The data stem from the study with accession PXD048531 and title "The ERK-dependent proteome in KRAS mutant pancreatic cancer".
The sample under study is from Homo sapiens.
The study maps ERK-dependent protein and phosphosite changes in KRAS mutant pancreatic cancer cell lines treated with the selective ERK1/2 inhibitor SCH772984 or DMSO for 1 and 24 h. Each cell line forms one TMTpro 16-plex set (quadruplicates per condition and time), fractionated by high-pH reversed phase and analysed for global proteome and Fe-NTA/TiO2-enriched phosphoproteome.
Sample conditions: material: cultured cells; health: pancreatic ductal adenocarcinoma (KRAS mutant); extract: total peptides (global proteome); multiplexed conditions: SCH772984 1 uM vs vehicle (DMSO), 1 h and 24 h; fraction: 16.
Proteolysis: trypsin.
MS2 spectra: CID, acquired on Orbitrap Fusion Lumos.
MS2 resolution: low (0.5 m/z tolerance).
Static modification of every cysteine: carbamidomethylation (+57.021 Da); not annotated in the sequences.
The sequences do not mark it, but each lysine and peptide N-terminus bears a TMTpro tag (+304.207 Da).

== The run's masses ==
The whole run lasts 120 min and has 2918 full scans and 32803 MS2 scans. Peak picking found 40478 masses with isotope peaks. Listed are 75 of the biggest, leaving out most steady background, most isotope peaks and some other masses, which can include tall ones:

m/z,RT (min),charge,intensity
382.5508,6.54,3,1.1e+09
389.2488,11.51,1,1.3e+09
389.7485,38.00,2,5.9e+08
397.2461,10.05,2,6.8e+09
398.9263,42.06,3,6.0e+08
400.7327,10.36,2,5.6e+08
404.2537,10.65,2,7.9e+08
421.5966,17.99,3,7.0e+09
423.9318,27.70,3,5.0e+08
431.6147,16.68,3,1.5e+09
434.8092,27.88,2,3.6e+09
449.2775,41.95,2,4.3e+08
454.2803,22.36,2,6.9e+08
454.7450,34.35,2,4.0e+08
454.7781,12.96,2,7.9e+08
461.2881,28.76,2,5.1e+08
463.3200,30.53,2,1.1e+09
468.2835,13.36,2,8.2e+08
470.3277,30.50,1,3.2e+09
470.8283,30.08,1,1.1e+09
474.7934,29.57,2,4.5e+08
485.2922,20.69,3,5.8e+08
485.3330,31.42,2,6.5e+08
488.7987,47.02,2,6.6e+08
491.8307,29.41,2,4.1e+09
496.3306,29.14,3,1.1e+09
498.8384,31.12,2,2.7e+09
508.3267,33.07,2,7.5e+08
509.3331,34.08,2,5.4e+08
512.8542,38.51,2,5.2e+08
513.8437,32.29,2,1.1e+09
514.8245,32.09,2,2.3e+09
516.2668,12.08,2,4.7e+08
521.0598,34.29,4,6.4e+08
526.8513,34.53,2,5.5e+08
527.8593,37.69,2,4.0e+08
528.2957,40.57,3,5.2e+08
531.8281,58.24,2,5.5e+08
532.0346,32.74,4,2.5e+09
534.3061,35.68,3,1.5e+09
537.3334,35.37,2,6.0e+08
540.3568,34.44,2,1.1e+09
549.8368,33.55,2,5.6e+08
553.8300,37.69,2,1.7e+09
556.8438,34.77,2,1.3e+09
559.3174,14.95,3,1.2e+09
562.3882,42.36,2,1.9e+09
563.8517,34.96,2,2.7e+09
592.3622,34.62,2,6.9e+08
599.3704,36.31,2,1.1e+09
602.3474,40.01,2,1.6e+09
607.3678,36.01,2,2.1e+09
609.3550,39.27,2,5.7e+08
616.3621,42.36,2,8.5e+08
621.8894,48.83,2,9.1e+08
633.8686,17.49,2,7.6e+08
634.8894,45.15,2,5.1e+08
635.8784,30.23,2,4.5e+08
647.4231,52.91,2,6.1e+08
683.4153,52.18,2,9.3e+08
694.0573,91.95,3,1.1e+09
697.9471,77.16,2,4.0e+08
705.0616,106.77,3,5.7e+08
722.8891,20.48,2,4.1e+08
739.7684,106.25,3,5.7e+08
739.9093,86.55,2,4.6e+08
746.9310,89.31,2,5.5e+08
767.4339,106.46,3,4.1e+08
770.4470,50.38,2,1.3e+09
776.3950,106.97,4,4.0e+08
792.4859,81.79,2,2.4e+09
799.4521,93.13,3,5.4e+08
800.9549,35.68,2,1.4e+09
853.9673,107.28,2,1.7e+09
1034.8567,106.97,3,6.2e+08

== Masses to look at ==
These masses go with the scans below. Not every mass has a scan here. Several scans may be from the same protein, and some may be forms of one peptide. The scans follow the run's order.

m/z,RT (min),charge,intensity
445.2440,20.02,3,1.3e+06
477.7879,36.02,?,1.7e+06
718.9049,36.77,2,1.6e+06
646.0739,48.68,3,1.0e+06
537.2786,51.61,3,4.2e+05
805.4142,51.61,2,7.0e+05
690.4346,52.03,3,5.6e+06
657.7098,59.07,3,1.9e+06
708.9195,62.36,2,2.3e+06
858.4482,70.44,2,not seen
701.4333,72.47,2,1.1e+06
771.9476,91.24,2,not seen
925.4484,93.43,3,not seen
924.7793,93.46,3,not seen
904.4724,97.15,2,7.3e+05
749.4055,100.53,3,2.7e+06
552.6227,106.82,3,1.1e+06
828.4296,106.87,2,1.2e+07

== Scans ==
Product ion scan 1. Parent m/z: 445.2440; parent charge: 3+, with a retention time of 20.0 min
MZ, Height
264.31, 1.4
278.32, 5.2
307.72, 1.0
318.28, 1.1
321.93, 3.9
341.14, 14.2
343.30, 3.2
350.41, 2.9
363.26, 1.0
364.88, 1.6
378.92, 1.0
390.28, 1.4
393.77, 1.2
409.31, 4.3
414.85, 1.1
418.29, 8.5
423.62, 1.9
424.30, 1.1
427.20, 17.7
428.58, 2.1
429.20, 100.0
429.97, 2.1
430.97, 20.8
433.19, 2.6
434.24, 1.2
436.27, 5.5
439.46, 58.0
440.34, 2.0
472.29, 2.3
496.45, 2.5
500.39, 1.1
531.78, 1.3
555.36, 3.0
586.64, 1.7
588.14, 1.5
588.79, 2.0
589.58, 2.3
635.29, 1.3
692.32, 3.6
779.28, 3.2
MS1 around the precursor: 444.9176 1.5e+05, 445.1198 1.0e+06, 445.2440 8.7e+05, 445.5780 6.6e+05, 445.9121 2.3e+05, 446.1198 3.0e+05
Candidates, best first: {"IHSGYEAPR": "99%"}
Source protein: Period circadian protein homolog 1 (PER1, O15534) (or a close relative)
Marked peaks: [(439.46, "parent-H2O+++"), (341.14, "b4-H2O++"), (418.29, "b1"), (278.32, "b2++"), (321.93, "b3++"), (692.32, "y6"), (779.28, "y7"), (343.30, "y3"), (555.36, "b2"), (350.41, "b4++"), (496.45, "b6++"), (472.29, "y4")]

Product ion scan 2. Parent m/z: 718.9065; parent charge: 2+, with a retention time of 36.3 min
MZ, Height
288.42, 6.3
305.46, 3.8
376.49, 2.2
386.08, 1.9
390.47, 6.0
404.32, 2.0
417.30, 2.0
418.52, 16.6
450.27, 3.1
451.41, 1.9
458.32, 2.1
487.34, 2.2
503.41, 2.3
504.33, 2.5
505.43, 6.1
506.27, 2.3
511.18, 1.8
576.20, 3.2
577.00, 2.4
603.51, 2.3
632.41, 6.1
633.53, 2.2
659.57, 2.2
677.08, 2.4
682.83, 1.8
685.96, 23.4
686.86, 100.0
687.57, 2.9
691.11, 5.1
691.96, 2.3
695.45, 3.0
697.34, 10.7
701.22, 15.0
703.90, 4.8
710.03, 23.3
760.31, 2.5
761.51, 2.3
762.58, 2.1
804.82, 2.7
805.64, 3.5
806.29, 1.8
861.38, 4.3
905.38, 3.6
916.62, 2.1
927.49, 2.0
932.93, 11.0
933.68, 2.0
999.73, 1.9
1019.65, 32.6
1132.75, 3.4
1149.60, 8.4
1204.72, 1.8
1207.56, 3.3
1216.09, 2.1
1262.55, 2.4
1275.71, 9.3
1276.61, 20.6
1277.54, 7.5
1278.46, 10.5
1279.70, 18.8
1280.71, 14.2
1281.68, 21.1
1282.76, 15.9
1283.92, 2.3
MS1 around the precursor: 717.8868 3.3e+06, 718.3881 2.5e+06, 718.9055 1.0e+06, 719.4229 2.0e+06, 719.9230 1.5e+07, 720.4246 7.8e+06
Candidates, best first: {"LSATQQSELR": "99%"}
Source protein: Rho guanine nucleotide exchange factor 5 (ARHGEF5, Q12774) (or a close relative)
Marked peaks: [(1019.65, "y9"), (710.03, "parent-H2O++"), (418.52, "b1"), (1149.60, "b8"), (288.42, "y2"), (632.41, "y5"), (505.43, "b2"), (390.47, "a1"), (805.64, "b5"), (1132.75, "b8-NH3"), (504.33, "y4"), (506.27, "b2 iso1"), (633.53, "y5 iso1"), (659.57, "b4-H2O"), (916.62, "b6-NH3"), (417.30, "y3")]

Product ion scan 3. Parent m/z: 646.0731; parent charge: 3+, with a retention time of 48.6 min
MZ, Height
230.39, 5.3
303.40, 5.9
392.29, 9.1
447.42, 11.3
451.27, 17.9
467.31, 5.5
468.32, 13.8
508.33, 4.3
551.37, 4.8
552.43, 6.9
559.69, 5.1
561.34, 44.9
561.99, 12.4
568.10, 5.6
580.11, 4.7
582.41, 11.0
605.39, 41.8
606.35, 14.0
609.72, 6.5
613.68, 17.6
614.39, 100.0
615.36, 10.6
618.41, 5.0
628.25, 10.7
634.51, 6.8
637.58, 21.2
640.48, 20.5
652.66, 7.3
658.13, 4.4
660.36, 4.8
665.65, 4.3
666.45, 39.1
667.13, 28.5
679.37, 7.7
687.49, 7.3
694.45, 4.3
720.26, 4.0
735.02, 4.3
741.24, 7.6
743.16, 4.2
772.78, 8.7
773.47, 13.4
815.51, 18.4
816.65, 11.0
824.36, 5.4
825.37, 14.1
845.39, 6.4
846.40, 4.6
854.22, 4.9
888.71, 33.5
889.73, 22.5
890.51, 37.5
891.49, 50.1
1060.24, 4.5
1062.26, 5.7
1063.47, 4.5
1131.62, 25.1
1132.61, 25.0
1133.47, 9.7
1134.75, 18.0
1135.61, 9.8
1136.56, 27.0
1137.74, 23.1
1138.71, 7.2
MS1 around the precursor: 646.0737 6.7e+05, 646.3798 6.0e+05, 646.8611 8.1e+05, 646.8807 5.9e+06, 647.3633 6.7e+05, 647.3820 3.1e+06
Candidates, best first: {"SPEAKPLPGK": "99%"}
Source protein: 28S rRNA (cytosine(4447)-C(5))-methyltransferase (NOP2, P46087)
Marked peaks: [(561.34, "b5++"), (605.39, "y3"), (666.45, "b7++"), (640.48, "parent-H2O+++"), (815.51, "y5"), (451.27, "y1"), (606.35, "y3 iso1"), (773.47, "y9++"), (816.65, "y5 iso1"), (392.29, "b1"), (303.40, "y3++"), (618.41, "b3"), (508.33, "y2")]

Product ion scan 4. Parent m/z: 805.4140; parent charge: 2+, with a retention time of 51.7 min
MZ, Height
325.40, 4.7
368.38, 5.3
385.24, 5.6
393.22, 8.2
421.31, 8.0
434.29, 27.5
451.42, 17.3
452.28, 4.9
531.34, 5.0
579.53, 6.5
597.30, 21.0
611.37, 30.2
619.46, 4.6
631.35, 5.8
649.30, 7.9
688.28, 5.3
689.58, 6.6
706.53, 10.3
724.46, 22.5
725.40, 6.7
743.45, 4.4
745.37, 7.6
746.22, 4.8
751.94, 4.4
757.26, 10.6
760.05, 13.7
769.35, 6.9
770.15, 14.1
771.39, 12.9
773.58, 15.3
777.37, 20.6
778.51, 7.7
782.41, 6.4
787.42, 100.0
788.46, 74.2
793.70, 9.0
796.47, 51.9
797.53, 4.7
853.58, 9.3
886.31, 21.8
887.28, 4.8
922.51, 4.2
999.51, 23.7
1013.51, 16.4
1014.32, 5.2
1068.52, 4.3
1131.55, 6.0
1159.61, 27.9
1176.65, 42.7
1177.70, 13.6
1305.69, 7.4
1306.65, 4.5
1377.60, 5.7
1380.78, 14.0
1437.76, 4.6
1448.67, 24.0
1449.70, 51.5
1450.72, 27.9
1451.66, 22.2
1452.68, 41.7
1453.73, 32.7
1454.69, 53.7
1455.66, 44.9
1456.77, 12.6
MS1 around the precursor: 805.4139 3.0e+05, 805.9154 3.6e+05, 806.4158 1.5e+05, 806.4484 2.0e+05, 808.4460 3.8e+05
Candidates, best first: {"EYCELCK": "99%"}
Source protein: E3 ubiquitin-protein ligase MARCHF6 (MARCHF6, O60337)
Marked peaks: [(796.47, "parent-H2O++"), (1176.65, "y6"), (611.37, "y2"), (1159.61, "b6 or y6-NH3"), (434.29, "b1"), (999.51, "b5"), (724.46, "y3"), (886.31, "b4"), (597.30, "b2"), (451.42, "y1"), (1013.51, "y5"), (1177.70, "y6 iso1"), (757.26, "b3"), (706.53, "y3-H2O"), (853.58, "y4"), (725.40, "y3 iso1"), (1131.55, "a6"), (1014.32, "y5 iso1"), (452.28, "y1 iso1"), (887.28, "b4 iso1")]

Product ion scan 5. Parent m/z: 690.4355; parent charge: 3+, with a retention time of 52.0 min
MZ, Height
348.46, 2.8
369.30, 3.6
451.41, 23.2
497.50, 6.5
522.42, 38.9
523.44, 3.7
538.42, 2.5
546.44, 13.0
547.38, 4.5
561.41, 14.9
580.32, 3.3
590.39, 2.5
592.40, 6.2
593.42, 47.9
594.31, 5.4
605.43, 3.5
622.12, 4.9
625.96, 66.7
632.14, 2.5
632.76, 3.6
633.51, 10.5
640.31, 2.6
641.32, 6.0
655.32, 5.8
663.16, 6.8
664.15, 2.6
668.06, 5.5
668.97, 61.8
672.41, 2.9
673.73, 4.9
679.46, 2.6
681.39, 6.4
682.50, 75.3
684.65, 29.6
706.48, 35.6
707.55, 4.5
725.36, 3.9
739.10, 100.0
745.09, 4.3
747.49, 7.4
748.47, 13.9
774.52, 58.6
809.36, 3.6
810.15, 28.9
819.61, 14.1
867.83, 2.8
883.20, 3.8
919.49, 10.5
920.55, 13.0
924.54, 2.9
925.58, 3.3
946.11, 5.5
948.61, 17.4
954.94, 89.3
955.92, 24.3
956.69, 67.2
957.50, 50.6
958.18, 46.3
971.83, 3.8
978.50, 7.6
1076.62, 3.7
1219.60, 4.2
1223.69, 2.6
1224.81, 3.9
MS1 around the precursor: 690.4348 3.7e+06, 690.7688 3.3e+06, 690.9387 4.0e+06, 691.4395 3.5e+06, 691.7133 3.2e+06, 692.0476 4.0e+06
Candidates, best first: {"KQQQEILAAK": "99%"}
Source protein: COP9 signalosome complex subunit 5 (COPS5, Q92905)
Marked peaks: [(739.10, "b7++"), (682.50, "b6++"), (625.96, "b5++"), (774.52, "b8++"), (593.42, "y3"), (522.42, "y2"), (706.48, "y4"), (684.65, "parent-H2O+++"), (810.15, "b9++"), (451.41, "y1"), (948.61, "y6"), (561.41, "b4++"), (819.61, "y5"), (497.50, "b3++"), (594.31, "y3 iso1"), (707.55, "y4 iso1"), (1076.62, "y7"), (523.44, "y2 iso1"), (369.30, "b1++")]

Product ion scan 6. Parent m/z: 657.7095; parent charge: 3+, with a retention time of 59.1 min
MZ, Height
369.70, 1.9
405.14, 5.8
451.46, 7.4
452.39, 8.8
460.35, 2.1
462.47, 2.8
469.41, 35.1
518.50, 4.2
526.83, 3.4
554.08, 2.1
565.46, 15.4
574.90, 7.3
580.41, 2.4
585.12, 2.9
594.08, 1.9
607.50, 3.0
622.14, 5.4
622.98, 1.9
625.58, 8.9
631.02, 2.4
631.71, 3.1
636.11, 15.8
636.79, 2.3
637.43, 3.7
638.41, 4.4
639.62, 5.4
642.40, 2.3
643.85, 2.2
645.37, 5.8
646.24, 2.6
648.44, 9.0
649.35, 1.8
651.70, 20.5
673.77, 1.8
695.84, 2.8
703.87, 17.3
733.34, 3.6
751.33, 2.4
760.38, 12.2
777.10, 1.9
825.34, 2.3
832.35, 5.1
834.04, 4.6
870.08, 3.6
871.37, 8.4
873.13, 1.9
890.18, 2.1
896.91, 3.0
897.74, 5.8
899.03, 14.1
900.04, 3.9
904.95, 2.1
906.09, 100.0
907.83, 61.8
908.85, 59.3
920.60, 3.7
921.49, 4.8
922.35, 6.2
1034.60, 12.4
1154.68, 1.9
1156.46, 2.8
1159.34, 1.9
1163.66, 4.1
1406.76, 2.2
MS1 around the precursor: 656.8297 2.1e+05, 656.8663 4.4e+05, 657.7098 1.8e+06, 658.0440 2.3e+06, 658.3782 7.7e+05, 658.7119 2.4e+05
Candidates, best first: {"FLPAVSDENSKR": "99%"}
Source protein: 28S rRNA (cytosine(4447)-C(5))-methyltransferase (NOP2, P46087)
Marked peaks: [(469.41, "y5++"), (651.70, "parent-H2O+++"), (703.87, "y10++"), (565.46, "b2"), (899.03, "b11++"), (1034.60, "b7"), (760.38, "y11++"), (452.39, "b1"), (639.62, "b9++"), (1163.66, "b8"), (920.60, "y5-NH3"), (526.83, "y6++"), (607.50, "y2"), (1406.76, "y10")]

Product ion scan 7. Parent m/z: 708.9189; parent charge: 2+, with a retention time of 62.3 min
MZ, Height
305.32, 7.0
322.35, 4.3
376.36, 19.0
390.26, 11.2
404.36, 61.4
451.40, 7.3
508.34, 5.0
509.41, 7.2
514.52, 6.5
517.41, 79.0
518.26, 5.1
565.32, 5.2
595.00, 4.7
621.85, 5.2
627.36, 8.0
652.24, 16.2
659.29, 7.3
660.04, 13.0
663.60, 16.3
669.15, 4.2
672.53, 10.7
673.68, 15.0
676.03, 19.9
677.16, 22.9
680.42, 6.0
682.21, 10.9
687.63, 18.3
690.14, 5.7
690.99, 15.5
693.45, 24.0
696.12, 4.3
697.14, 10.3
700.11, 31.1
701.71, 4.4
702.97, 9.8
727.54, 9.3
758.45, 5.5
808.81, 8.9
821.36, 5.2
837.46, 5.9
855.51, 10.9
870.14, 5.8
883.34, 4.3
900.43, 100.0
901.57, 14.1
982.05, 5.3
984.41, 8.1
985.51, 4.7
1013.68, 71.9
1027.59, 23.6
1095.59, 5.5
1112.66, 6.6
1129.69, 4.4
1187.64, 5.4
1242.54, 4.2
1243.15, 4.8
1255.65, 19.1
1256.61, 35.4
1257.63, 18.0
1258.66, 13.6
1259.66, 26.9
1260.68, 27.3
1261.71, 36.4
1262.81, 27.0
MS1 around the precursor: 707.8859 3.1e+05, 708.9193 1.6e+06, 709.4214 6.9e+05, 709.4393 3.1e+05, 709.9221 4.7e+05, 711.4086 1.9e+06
Candidates, best first: {"VIPIQCNIR": "99%"}
Source protein: Peroxisomal trans-2-enoyl-CoA reductase (PECR, Q9BY49)
Marked peaks: [(900.43, "y7"), (517.41, "b2"), (1013.68, "y8"), (404.36, "b1"), (700.11, "parent-H2O++"), (376.36, "a1"), (901.57, "y7 iso1"), (855.51, "b5"), (727.54, "b4"), (1112.66, "b7-NH3"), (837.46, "b5-H2O"), (518.26, "b2 iso1"), (1129.69, "b7")]

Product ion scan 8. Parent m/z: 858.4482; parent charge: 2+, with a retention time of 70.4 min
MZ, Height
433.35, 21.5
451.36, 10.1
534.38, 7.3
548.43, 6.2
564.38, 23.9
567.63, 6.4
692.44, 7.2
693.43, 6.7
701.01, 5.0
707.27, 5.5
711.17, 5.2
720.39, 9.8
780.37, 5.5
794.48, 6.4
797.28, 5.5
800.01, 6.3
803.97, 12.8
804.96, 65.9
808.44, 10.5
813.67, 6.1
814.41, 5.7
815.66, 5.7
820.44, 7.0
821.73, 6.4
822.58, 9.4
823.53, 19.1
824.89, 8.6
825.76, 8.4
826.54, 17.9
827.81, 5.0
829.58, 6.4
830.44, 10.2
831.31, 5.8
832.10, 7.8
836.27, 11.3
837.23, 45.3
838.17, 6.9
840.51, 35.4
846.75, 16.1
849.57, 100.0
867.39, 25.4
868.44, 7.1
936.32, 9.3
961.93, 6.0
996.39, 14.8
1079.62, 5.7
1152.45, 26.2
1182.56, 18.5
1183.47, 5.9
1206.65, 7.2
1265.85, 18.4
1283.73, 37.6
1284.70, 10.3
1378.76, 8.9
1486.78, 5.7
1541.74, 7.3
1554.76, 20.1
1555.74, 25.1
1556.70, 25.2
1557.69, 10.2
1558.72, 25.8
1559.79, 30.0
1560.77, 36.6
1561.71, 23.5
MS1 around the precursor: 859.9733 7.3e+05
Candidates, best first: {"QTWESSEILYR": "99%"}
Source protein: PDZ domain-containing protein 8 (PDZD8, Q8NEN9)
Marked peaks: [(1283.73, "y10"), (1152.45, "b7"), (867.39, "y7"), (564.38, "y4"), (433.35, "b1"), (1182.56, "y9"), (1265.85, "b8"), (996.39, "y8"), (1284.70, "y10 iso1"), (451.36, "y3"), (720.39, "b3"), (936.32, "b5"), (1378.76, "b9"), (534.38, "b2"), (1541.74, "b10"), (692.44, "a3"), (868.44, "y7 iso1"), (1183.47, "y9 iso1"), (780.37, "y6")]

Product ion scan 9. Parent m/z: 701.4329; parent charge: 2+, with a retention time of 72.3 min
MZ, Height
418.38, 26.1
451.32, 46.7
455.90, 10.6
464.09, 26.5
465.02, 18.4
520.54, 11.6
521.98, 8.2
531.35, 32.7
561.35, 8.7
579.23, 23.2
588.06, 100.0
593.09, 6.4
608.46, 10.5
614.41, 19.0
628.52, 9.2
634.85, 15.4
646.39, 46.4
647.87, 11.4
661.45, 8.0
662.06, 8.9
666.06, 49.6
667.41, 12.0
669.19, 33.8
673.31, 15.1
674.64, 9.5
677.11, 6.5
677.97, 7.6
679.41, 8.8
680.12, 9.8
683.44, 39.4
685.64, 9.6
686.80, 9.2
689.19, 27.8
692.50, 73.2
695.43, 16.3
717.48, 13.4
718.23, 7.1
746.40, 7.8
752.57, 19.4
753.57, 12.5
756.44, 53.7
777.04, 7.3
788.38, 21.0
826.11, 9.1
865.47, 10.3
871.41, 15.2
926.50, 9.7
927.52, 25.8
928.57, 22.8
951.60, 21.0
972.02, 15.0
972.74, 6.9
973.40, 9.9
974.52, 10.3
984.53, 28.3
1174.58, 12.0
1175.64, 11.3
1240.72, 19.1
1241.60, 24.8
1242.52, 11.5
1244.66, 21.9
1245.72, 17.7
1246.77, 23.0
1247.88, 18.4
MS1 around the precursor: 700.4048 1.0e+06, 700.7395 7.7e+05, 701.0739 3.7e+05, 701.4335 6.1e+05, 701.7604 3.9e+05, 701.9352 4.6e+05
Candidates, best first: {"LLDAAYK": "99%"}
Source protein: Plexin-A1 (PLXNA1, Q9UIW2)
Marked peaks: [(692.50, "parent-H2O++"), (756.44, "y4"), (451.32, "y1"), (646.39, "b3"), (531.35, "b2"), (984.53, "y6"), (418.38, "b1"), (788.38, "b5"), (951.60, "b6"), (614.41, "y2"), (871.41, "y5"), (717.48, "b4"), (667.41, "y3-H2O")]

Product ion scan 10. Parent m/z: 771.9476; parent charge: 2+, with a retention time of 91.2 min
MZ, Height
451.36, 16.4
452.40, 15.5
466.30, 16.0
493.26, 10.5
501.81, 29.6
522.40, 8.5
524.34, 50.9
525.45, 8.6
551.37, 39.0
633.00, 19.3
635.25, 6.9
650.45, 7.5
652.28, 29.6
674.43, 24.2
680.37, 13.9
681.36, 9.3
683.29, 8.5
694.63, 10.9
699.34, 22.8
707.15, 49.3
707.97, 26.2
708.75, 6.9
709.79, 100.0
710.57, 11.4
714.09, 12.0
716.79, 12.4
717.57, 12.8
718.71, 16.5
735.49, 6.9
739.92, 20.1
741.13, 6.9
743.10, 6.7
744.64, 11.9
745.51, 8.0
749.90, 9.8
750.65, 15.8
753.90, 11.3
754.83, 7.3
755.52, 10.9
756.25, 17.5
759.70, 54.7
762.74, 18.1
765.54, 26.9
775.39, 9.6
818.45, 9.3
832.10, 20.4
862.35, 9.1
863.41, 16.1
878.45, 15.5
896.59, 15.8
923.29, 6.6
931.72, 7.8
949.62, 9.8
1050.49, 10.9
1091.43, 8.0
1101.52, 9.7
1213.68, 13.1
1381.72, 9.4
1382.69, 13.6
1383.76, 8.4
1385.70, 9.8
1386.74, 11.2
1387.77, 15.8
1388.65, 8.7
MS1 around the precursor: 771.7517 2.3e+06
Candidates, best first: no reliable match

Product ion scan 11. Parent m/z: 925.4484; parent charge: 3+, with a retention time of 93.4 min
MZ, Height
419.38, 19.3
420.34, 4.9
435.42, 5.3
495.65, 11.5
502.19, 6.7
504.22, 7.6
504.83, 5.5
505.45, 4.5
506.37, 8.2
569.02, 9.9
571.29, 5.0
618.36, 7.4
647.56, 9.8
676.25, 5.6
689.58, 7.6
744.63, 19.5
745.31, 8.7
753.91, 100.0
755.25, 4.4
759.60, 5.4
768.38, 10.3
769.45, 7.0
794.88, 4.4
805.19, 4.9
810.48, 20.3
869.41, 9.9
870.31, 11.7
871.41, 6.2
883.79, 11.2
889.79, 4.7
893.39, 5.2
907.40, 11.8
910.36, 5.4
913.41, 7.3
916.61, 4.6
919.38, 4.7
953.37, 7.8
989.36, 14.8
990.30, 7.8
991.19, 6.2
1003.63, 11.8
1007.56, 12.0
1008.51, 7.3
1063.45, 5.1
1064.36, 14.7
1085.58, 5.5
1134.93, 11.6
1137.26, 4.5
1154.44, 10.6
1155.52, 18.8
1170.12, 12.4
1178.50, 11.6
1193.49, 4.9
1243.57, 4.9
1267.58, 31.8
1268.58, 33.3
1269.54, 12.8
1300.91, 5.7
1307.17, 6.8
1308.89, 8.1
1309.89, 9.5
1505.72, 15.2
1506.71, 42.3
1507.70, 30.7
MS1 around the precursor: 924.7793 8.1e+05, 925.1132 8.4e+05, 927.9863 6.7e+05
Candidates, best first: {"NPCEDSFLPDTEGHTYVAFIR selected as M+2": "95%"}
Source protein: Protein O-linked-mannose beta-1,2-N-acetylglucosaminyltransferase 1 (POMGNT1, Q8WZA1)
Marked peaks: [(1267.58, "b8"), (744.63, "y13-H2O++"), (419.38, "b1"), (1505.72, "y13"), (989.36, "b6-H2O or y8-NH3"), (1007.56, "b6"), (883.79, "b13++ or y15++"), (1154.44, "b7"), (768.38, "y6"), (869.41, "y7"), (647.56, "y11++"), (506.37, "y4"), (1008.51, "b6 iso1"), (676.25, "b3"), (1063.45, "y9"), (420.34, "b1 iso1"), (805.19, "b4")]

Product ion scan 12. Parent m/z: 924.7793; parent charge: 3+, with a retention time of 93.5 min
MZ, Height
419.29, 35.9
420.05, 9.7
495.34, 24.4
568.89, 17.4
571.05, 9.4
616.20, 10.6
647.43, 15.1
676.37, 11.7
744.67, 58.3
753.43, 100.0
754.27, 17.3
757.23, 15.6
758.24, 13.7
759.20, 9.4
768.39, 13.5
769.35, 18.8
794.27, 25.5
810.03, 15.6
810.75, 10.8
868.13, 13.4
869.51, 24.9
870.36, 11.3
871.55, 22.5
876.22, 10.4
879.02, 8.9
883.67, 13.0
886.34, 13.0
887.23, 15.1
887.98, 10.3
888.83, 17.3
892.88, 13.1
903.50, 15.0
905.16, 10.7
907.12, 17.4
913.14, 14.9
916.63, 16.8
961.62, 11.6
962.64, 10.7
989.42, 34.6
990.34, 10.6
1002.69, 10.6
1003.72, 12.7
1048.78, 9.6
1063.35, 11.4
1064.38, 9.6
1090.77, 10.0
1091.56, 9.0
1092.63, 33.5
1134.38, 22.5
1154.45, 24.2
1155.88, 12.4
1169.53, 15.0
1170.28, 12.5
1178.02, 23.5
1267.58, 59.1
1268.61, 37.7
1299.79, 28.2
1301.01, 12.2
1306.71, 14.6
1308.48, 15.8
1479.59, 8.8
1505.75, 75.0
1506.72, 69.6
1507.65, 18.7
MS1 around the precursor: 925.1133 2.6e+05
Candidates, best first: {"NPCEDSFLPDTEGHTYVAFIR": "99%"}
Source protein: Protein O-linked-mannose beta-1,2-N-acetylglucosaminyltransferase 1 (POMGNT1, Q8WZA1)
Marked peaks: [(753.43, "y13++"), (1505.75, "y13"), (1506.72, "y13 iso1"), (1267.58, "b8"), (1268.61, "b8 iso1"), (419.29, "b1"), (989.42, "b6-H2O"), (1299.79, "b20++"), (869.51, "y7"), (1154.45, "b7"), (1178.02, "y20++"), (810.03, "y14++"), (647.43, "y11++"), (1169.53, "b18++"), (768.39, "y6"), (883.67, "y15++"), (676.37, "b3"), (870.36, "y7 iso1"), (990.34, "b6-H2O iso1"), (1479.59, "b10")]

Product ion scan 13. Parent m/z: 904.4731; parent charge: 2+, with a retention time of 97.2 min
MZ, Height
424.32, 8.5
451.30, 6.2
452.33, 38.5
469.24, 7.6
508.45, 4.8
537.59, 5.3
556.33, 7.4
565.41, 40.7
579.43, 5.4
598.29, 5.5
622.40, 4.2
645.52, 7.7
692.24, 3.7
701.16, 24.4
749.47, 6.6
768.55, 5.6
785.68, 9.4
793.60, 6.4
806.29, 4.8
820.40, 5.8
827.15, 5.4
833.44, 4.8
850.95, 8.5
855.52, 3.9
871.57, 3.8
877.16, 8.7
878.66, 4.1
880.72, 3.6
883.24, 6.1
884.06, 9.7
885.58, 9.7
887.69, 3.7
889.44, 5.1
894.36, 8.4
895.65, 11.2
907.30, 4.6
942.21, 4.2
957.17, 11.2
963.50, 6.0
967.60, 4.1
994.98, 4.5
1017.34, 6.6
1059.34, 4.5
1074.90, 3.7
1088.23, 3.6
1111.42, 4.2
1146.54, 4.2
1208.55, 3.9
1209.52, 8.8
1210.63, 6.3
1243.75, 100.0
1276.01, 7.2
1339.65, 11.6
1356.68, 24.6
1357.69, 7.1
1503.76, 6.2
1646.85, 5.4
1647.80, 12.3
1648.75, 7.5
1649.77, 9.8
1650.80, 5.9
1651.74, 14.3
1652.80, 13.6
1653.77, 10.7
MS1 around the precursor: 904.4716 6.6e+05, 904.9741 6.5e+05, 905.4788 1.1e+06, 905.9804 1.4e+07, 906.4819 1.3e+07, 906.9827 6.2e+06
Candidates, best first: {"FLPSYQAVEYMR": "95%"}
Source protein: N(4)-(beta-N-acetylglucosaminyl)-L-asparaginase (AGA, P20933)
Marked peaks: [(1243.75, "y10"), (565.41, "b2"), (452.33, "b1"), (1356.68, "y11"), (1339.65, "y11-NH3 or b9"), (895.65, "parent-H2O++"), (424.32, "a1"), (469.24, "y3"), (1357.69, "y11 iso1"), (749.47, "b4"), (451.30, "y3-H2O"), (598.29, "y4"), (622.40, "y10++"), (1146.54, "y9")]

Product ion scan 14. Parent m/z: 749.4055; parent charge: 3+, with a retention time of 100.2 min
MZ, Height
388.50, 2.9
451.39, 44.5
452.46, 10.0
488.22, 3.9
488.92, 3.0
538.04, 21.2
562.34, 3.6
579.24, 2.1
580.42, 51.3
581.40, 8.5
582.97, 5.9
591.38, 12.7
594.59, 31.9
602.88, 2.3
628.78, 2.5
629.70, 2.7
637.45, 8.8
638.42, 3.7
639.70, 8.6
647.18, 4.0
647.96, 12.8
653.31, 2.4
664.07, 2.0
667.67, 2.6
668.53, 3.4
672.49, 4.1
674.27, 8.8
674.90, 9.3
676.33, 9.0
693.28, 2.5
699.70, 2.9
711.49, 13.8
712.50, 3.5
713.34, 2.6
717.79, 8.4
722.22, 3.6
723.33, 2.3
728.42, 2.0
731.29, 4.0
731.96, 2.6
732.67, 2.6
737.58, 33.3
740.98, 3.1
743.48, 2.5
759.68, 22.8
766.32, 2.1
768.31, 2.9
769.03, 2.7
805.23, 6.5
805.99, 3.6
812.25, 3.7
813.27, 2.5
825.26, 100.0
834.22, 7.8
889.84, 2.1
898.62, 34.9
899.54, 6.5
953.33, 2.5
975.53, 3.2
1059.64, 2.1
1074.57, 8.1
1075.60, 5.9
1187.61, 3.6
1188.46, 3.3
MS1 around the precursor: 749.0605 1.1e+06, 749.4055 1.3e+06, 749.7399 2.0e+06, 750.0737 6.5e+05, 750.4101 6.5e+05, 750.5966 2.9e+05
Candidates, best first: {"TEQLQAVLCSTMEK": "99%"}
Source protein: WD repeat-containing protein 18 (WDR18, Q9BV38)
Marked peaks: [(825.26, "b12-H2O++"), (580.42, "y2"), (451.39, "y1"), (898.62, "b13++"), (594.59, "b8++"), (759.68, "b11-H2O++"), (538.04, "b7++"), (711.49, "y3"), (452.46, "y1 iso1"), (674.27, "b9++"), (581.40, "y2 iso1"), (717.79, "b10++"), (1074.57, "b7"), (1075.60, "b7 iso1"), (712.50, "y3 iso1"), (975.53, "b6"), (1059.64, "y6")]

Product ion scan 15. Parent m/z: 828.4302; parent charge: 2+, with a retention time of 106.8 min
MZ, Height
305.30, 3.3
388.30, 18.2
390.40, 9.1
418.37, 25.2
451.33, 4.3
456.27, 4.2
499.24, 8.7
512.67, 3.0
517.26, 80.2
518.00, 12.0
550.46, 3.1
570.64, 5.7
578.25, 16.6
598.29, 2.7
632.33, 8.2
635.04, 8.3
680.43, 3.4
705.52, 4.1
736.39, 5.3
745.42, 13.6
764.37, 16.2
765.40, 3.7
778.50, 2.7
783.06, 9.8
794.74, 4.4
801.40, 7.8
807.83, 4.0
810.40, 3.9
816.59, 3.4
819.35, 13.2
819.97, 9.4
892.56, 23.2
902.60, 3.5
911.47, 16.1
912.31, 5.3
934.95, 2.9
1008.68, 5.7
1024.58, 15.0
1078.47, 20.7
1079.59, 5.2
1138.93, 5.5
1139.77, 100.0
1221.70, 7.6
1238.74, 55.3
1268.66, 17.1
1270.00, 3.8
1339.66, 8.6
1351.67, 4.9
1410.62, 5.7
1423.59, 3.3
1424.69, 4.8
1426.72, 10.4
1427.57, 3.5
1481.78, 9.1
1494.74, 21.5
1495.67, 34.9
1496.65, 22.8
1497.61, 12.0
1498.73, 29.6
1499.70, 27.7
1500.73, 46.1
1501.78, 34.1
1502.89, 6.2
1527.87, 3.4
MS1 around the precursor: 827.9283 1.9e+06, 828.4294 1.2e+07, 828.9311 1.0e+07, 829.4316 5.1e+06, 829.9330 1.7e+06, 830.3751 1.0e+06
Candidates, best first: {"LCWFLDEAAAR": "99%"}
Source protein: 6-phosphogluconolactonase (PGLS, O95336)
Marked peaks: [(1139.77, "b6"), (517.26, "y5"), (1238.74, "y10"), (418.37, "b1"), (892.56, "y8"), (1078.47, "y9"), (388.30, "y4"), (1268.66, "b7"), (578.25, "b2"), (764.37, "b3"), (911.47, "b4"), (1024.58, "b5"), (745.42, "y7"), (819.35, "parent-H2O++"), (390.40, "a1"), (1481.78, "b10"), (499.24, "y5-H2O"), (1339.66, "b8"), (632.33, "y6"), (1221.70, "y10-NH3"), (1410.62, "b9"), (912.31, "b4 iso1"), (736.39, "a3"), (1079.59, "y9 iso1"), (765.40, "b3 iso1"), (550.46, "a2")]

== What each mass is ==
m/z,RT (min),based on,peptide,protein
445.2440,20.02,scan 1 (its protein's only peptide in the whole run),IHSGYEAPR,PER1 (or a close relative) (rests on one peptide)
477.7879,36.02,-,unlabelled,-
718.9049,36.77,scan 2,LSATQQSELR,ARHGEF5 (or a close relative)
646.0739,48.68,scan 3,SPEAKPLPGK,NOP2
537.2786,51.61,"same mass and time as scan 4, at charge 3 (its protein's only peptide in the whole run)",EYCELCK,MARCHF6 (rests on one peptide)
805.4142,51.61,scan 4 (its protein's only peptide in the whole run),EYCELCK,MARCHF6 (rests on one peptide)
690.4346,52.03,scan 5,KQQQEILAAK,COPS5
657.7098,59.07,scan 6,FLPAVSDENSKR,NOP2
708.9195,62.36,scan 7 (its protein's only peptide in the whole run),VIPIQCNIR,PECR (rests on one peptide)
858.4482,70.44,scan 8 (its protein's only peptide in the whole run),QTWESSEILYR,PDZD8 (rests on one peptide)
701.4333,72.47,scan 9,LLDAAYK,PLXNA1
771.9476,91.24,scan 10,unlabelled,-
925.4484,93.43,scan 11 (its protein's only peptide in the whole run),NPCEDSFLPDTEGHTYVAFIR selected as M+2,POMGNT1 (rests on one peptide)
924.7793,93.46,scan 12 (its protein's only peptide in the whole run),NPCEDSFLPDTEGHTYVAFIR,POMGNT1 (rests on one peptide)
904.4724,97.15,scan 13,FLPSYQAVEYMR,AGA
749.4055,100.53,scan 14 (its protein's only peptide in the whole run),TEQLQAVLCSTMEK,WDR18 (rests on one peptide)
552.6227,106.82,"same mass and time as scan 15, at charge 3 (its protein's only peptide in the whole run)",LCWFLDEAAAR,PGLS (rests on one peptide)
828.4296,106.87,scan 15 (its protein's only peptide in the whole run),LCWFLDEAAAR,PGLS (rests on one peptide)

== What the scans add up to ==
- Scans 3 and 6: 2 peptides of 28S rRNA (cytosine(4447)-C(5))-methyltransferase (NOP2, P46087). These scans cover residues 31-42 and 67-76 of its 812 residues.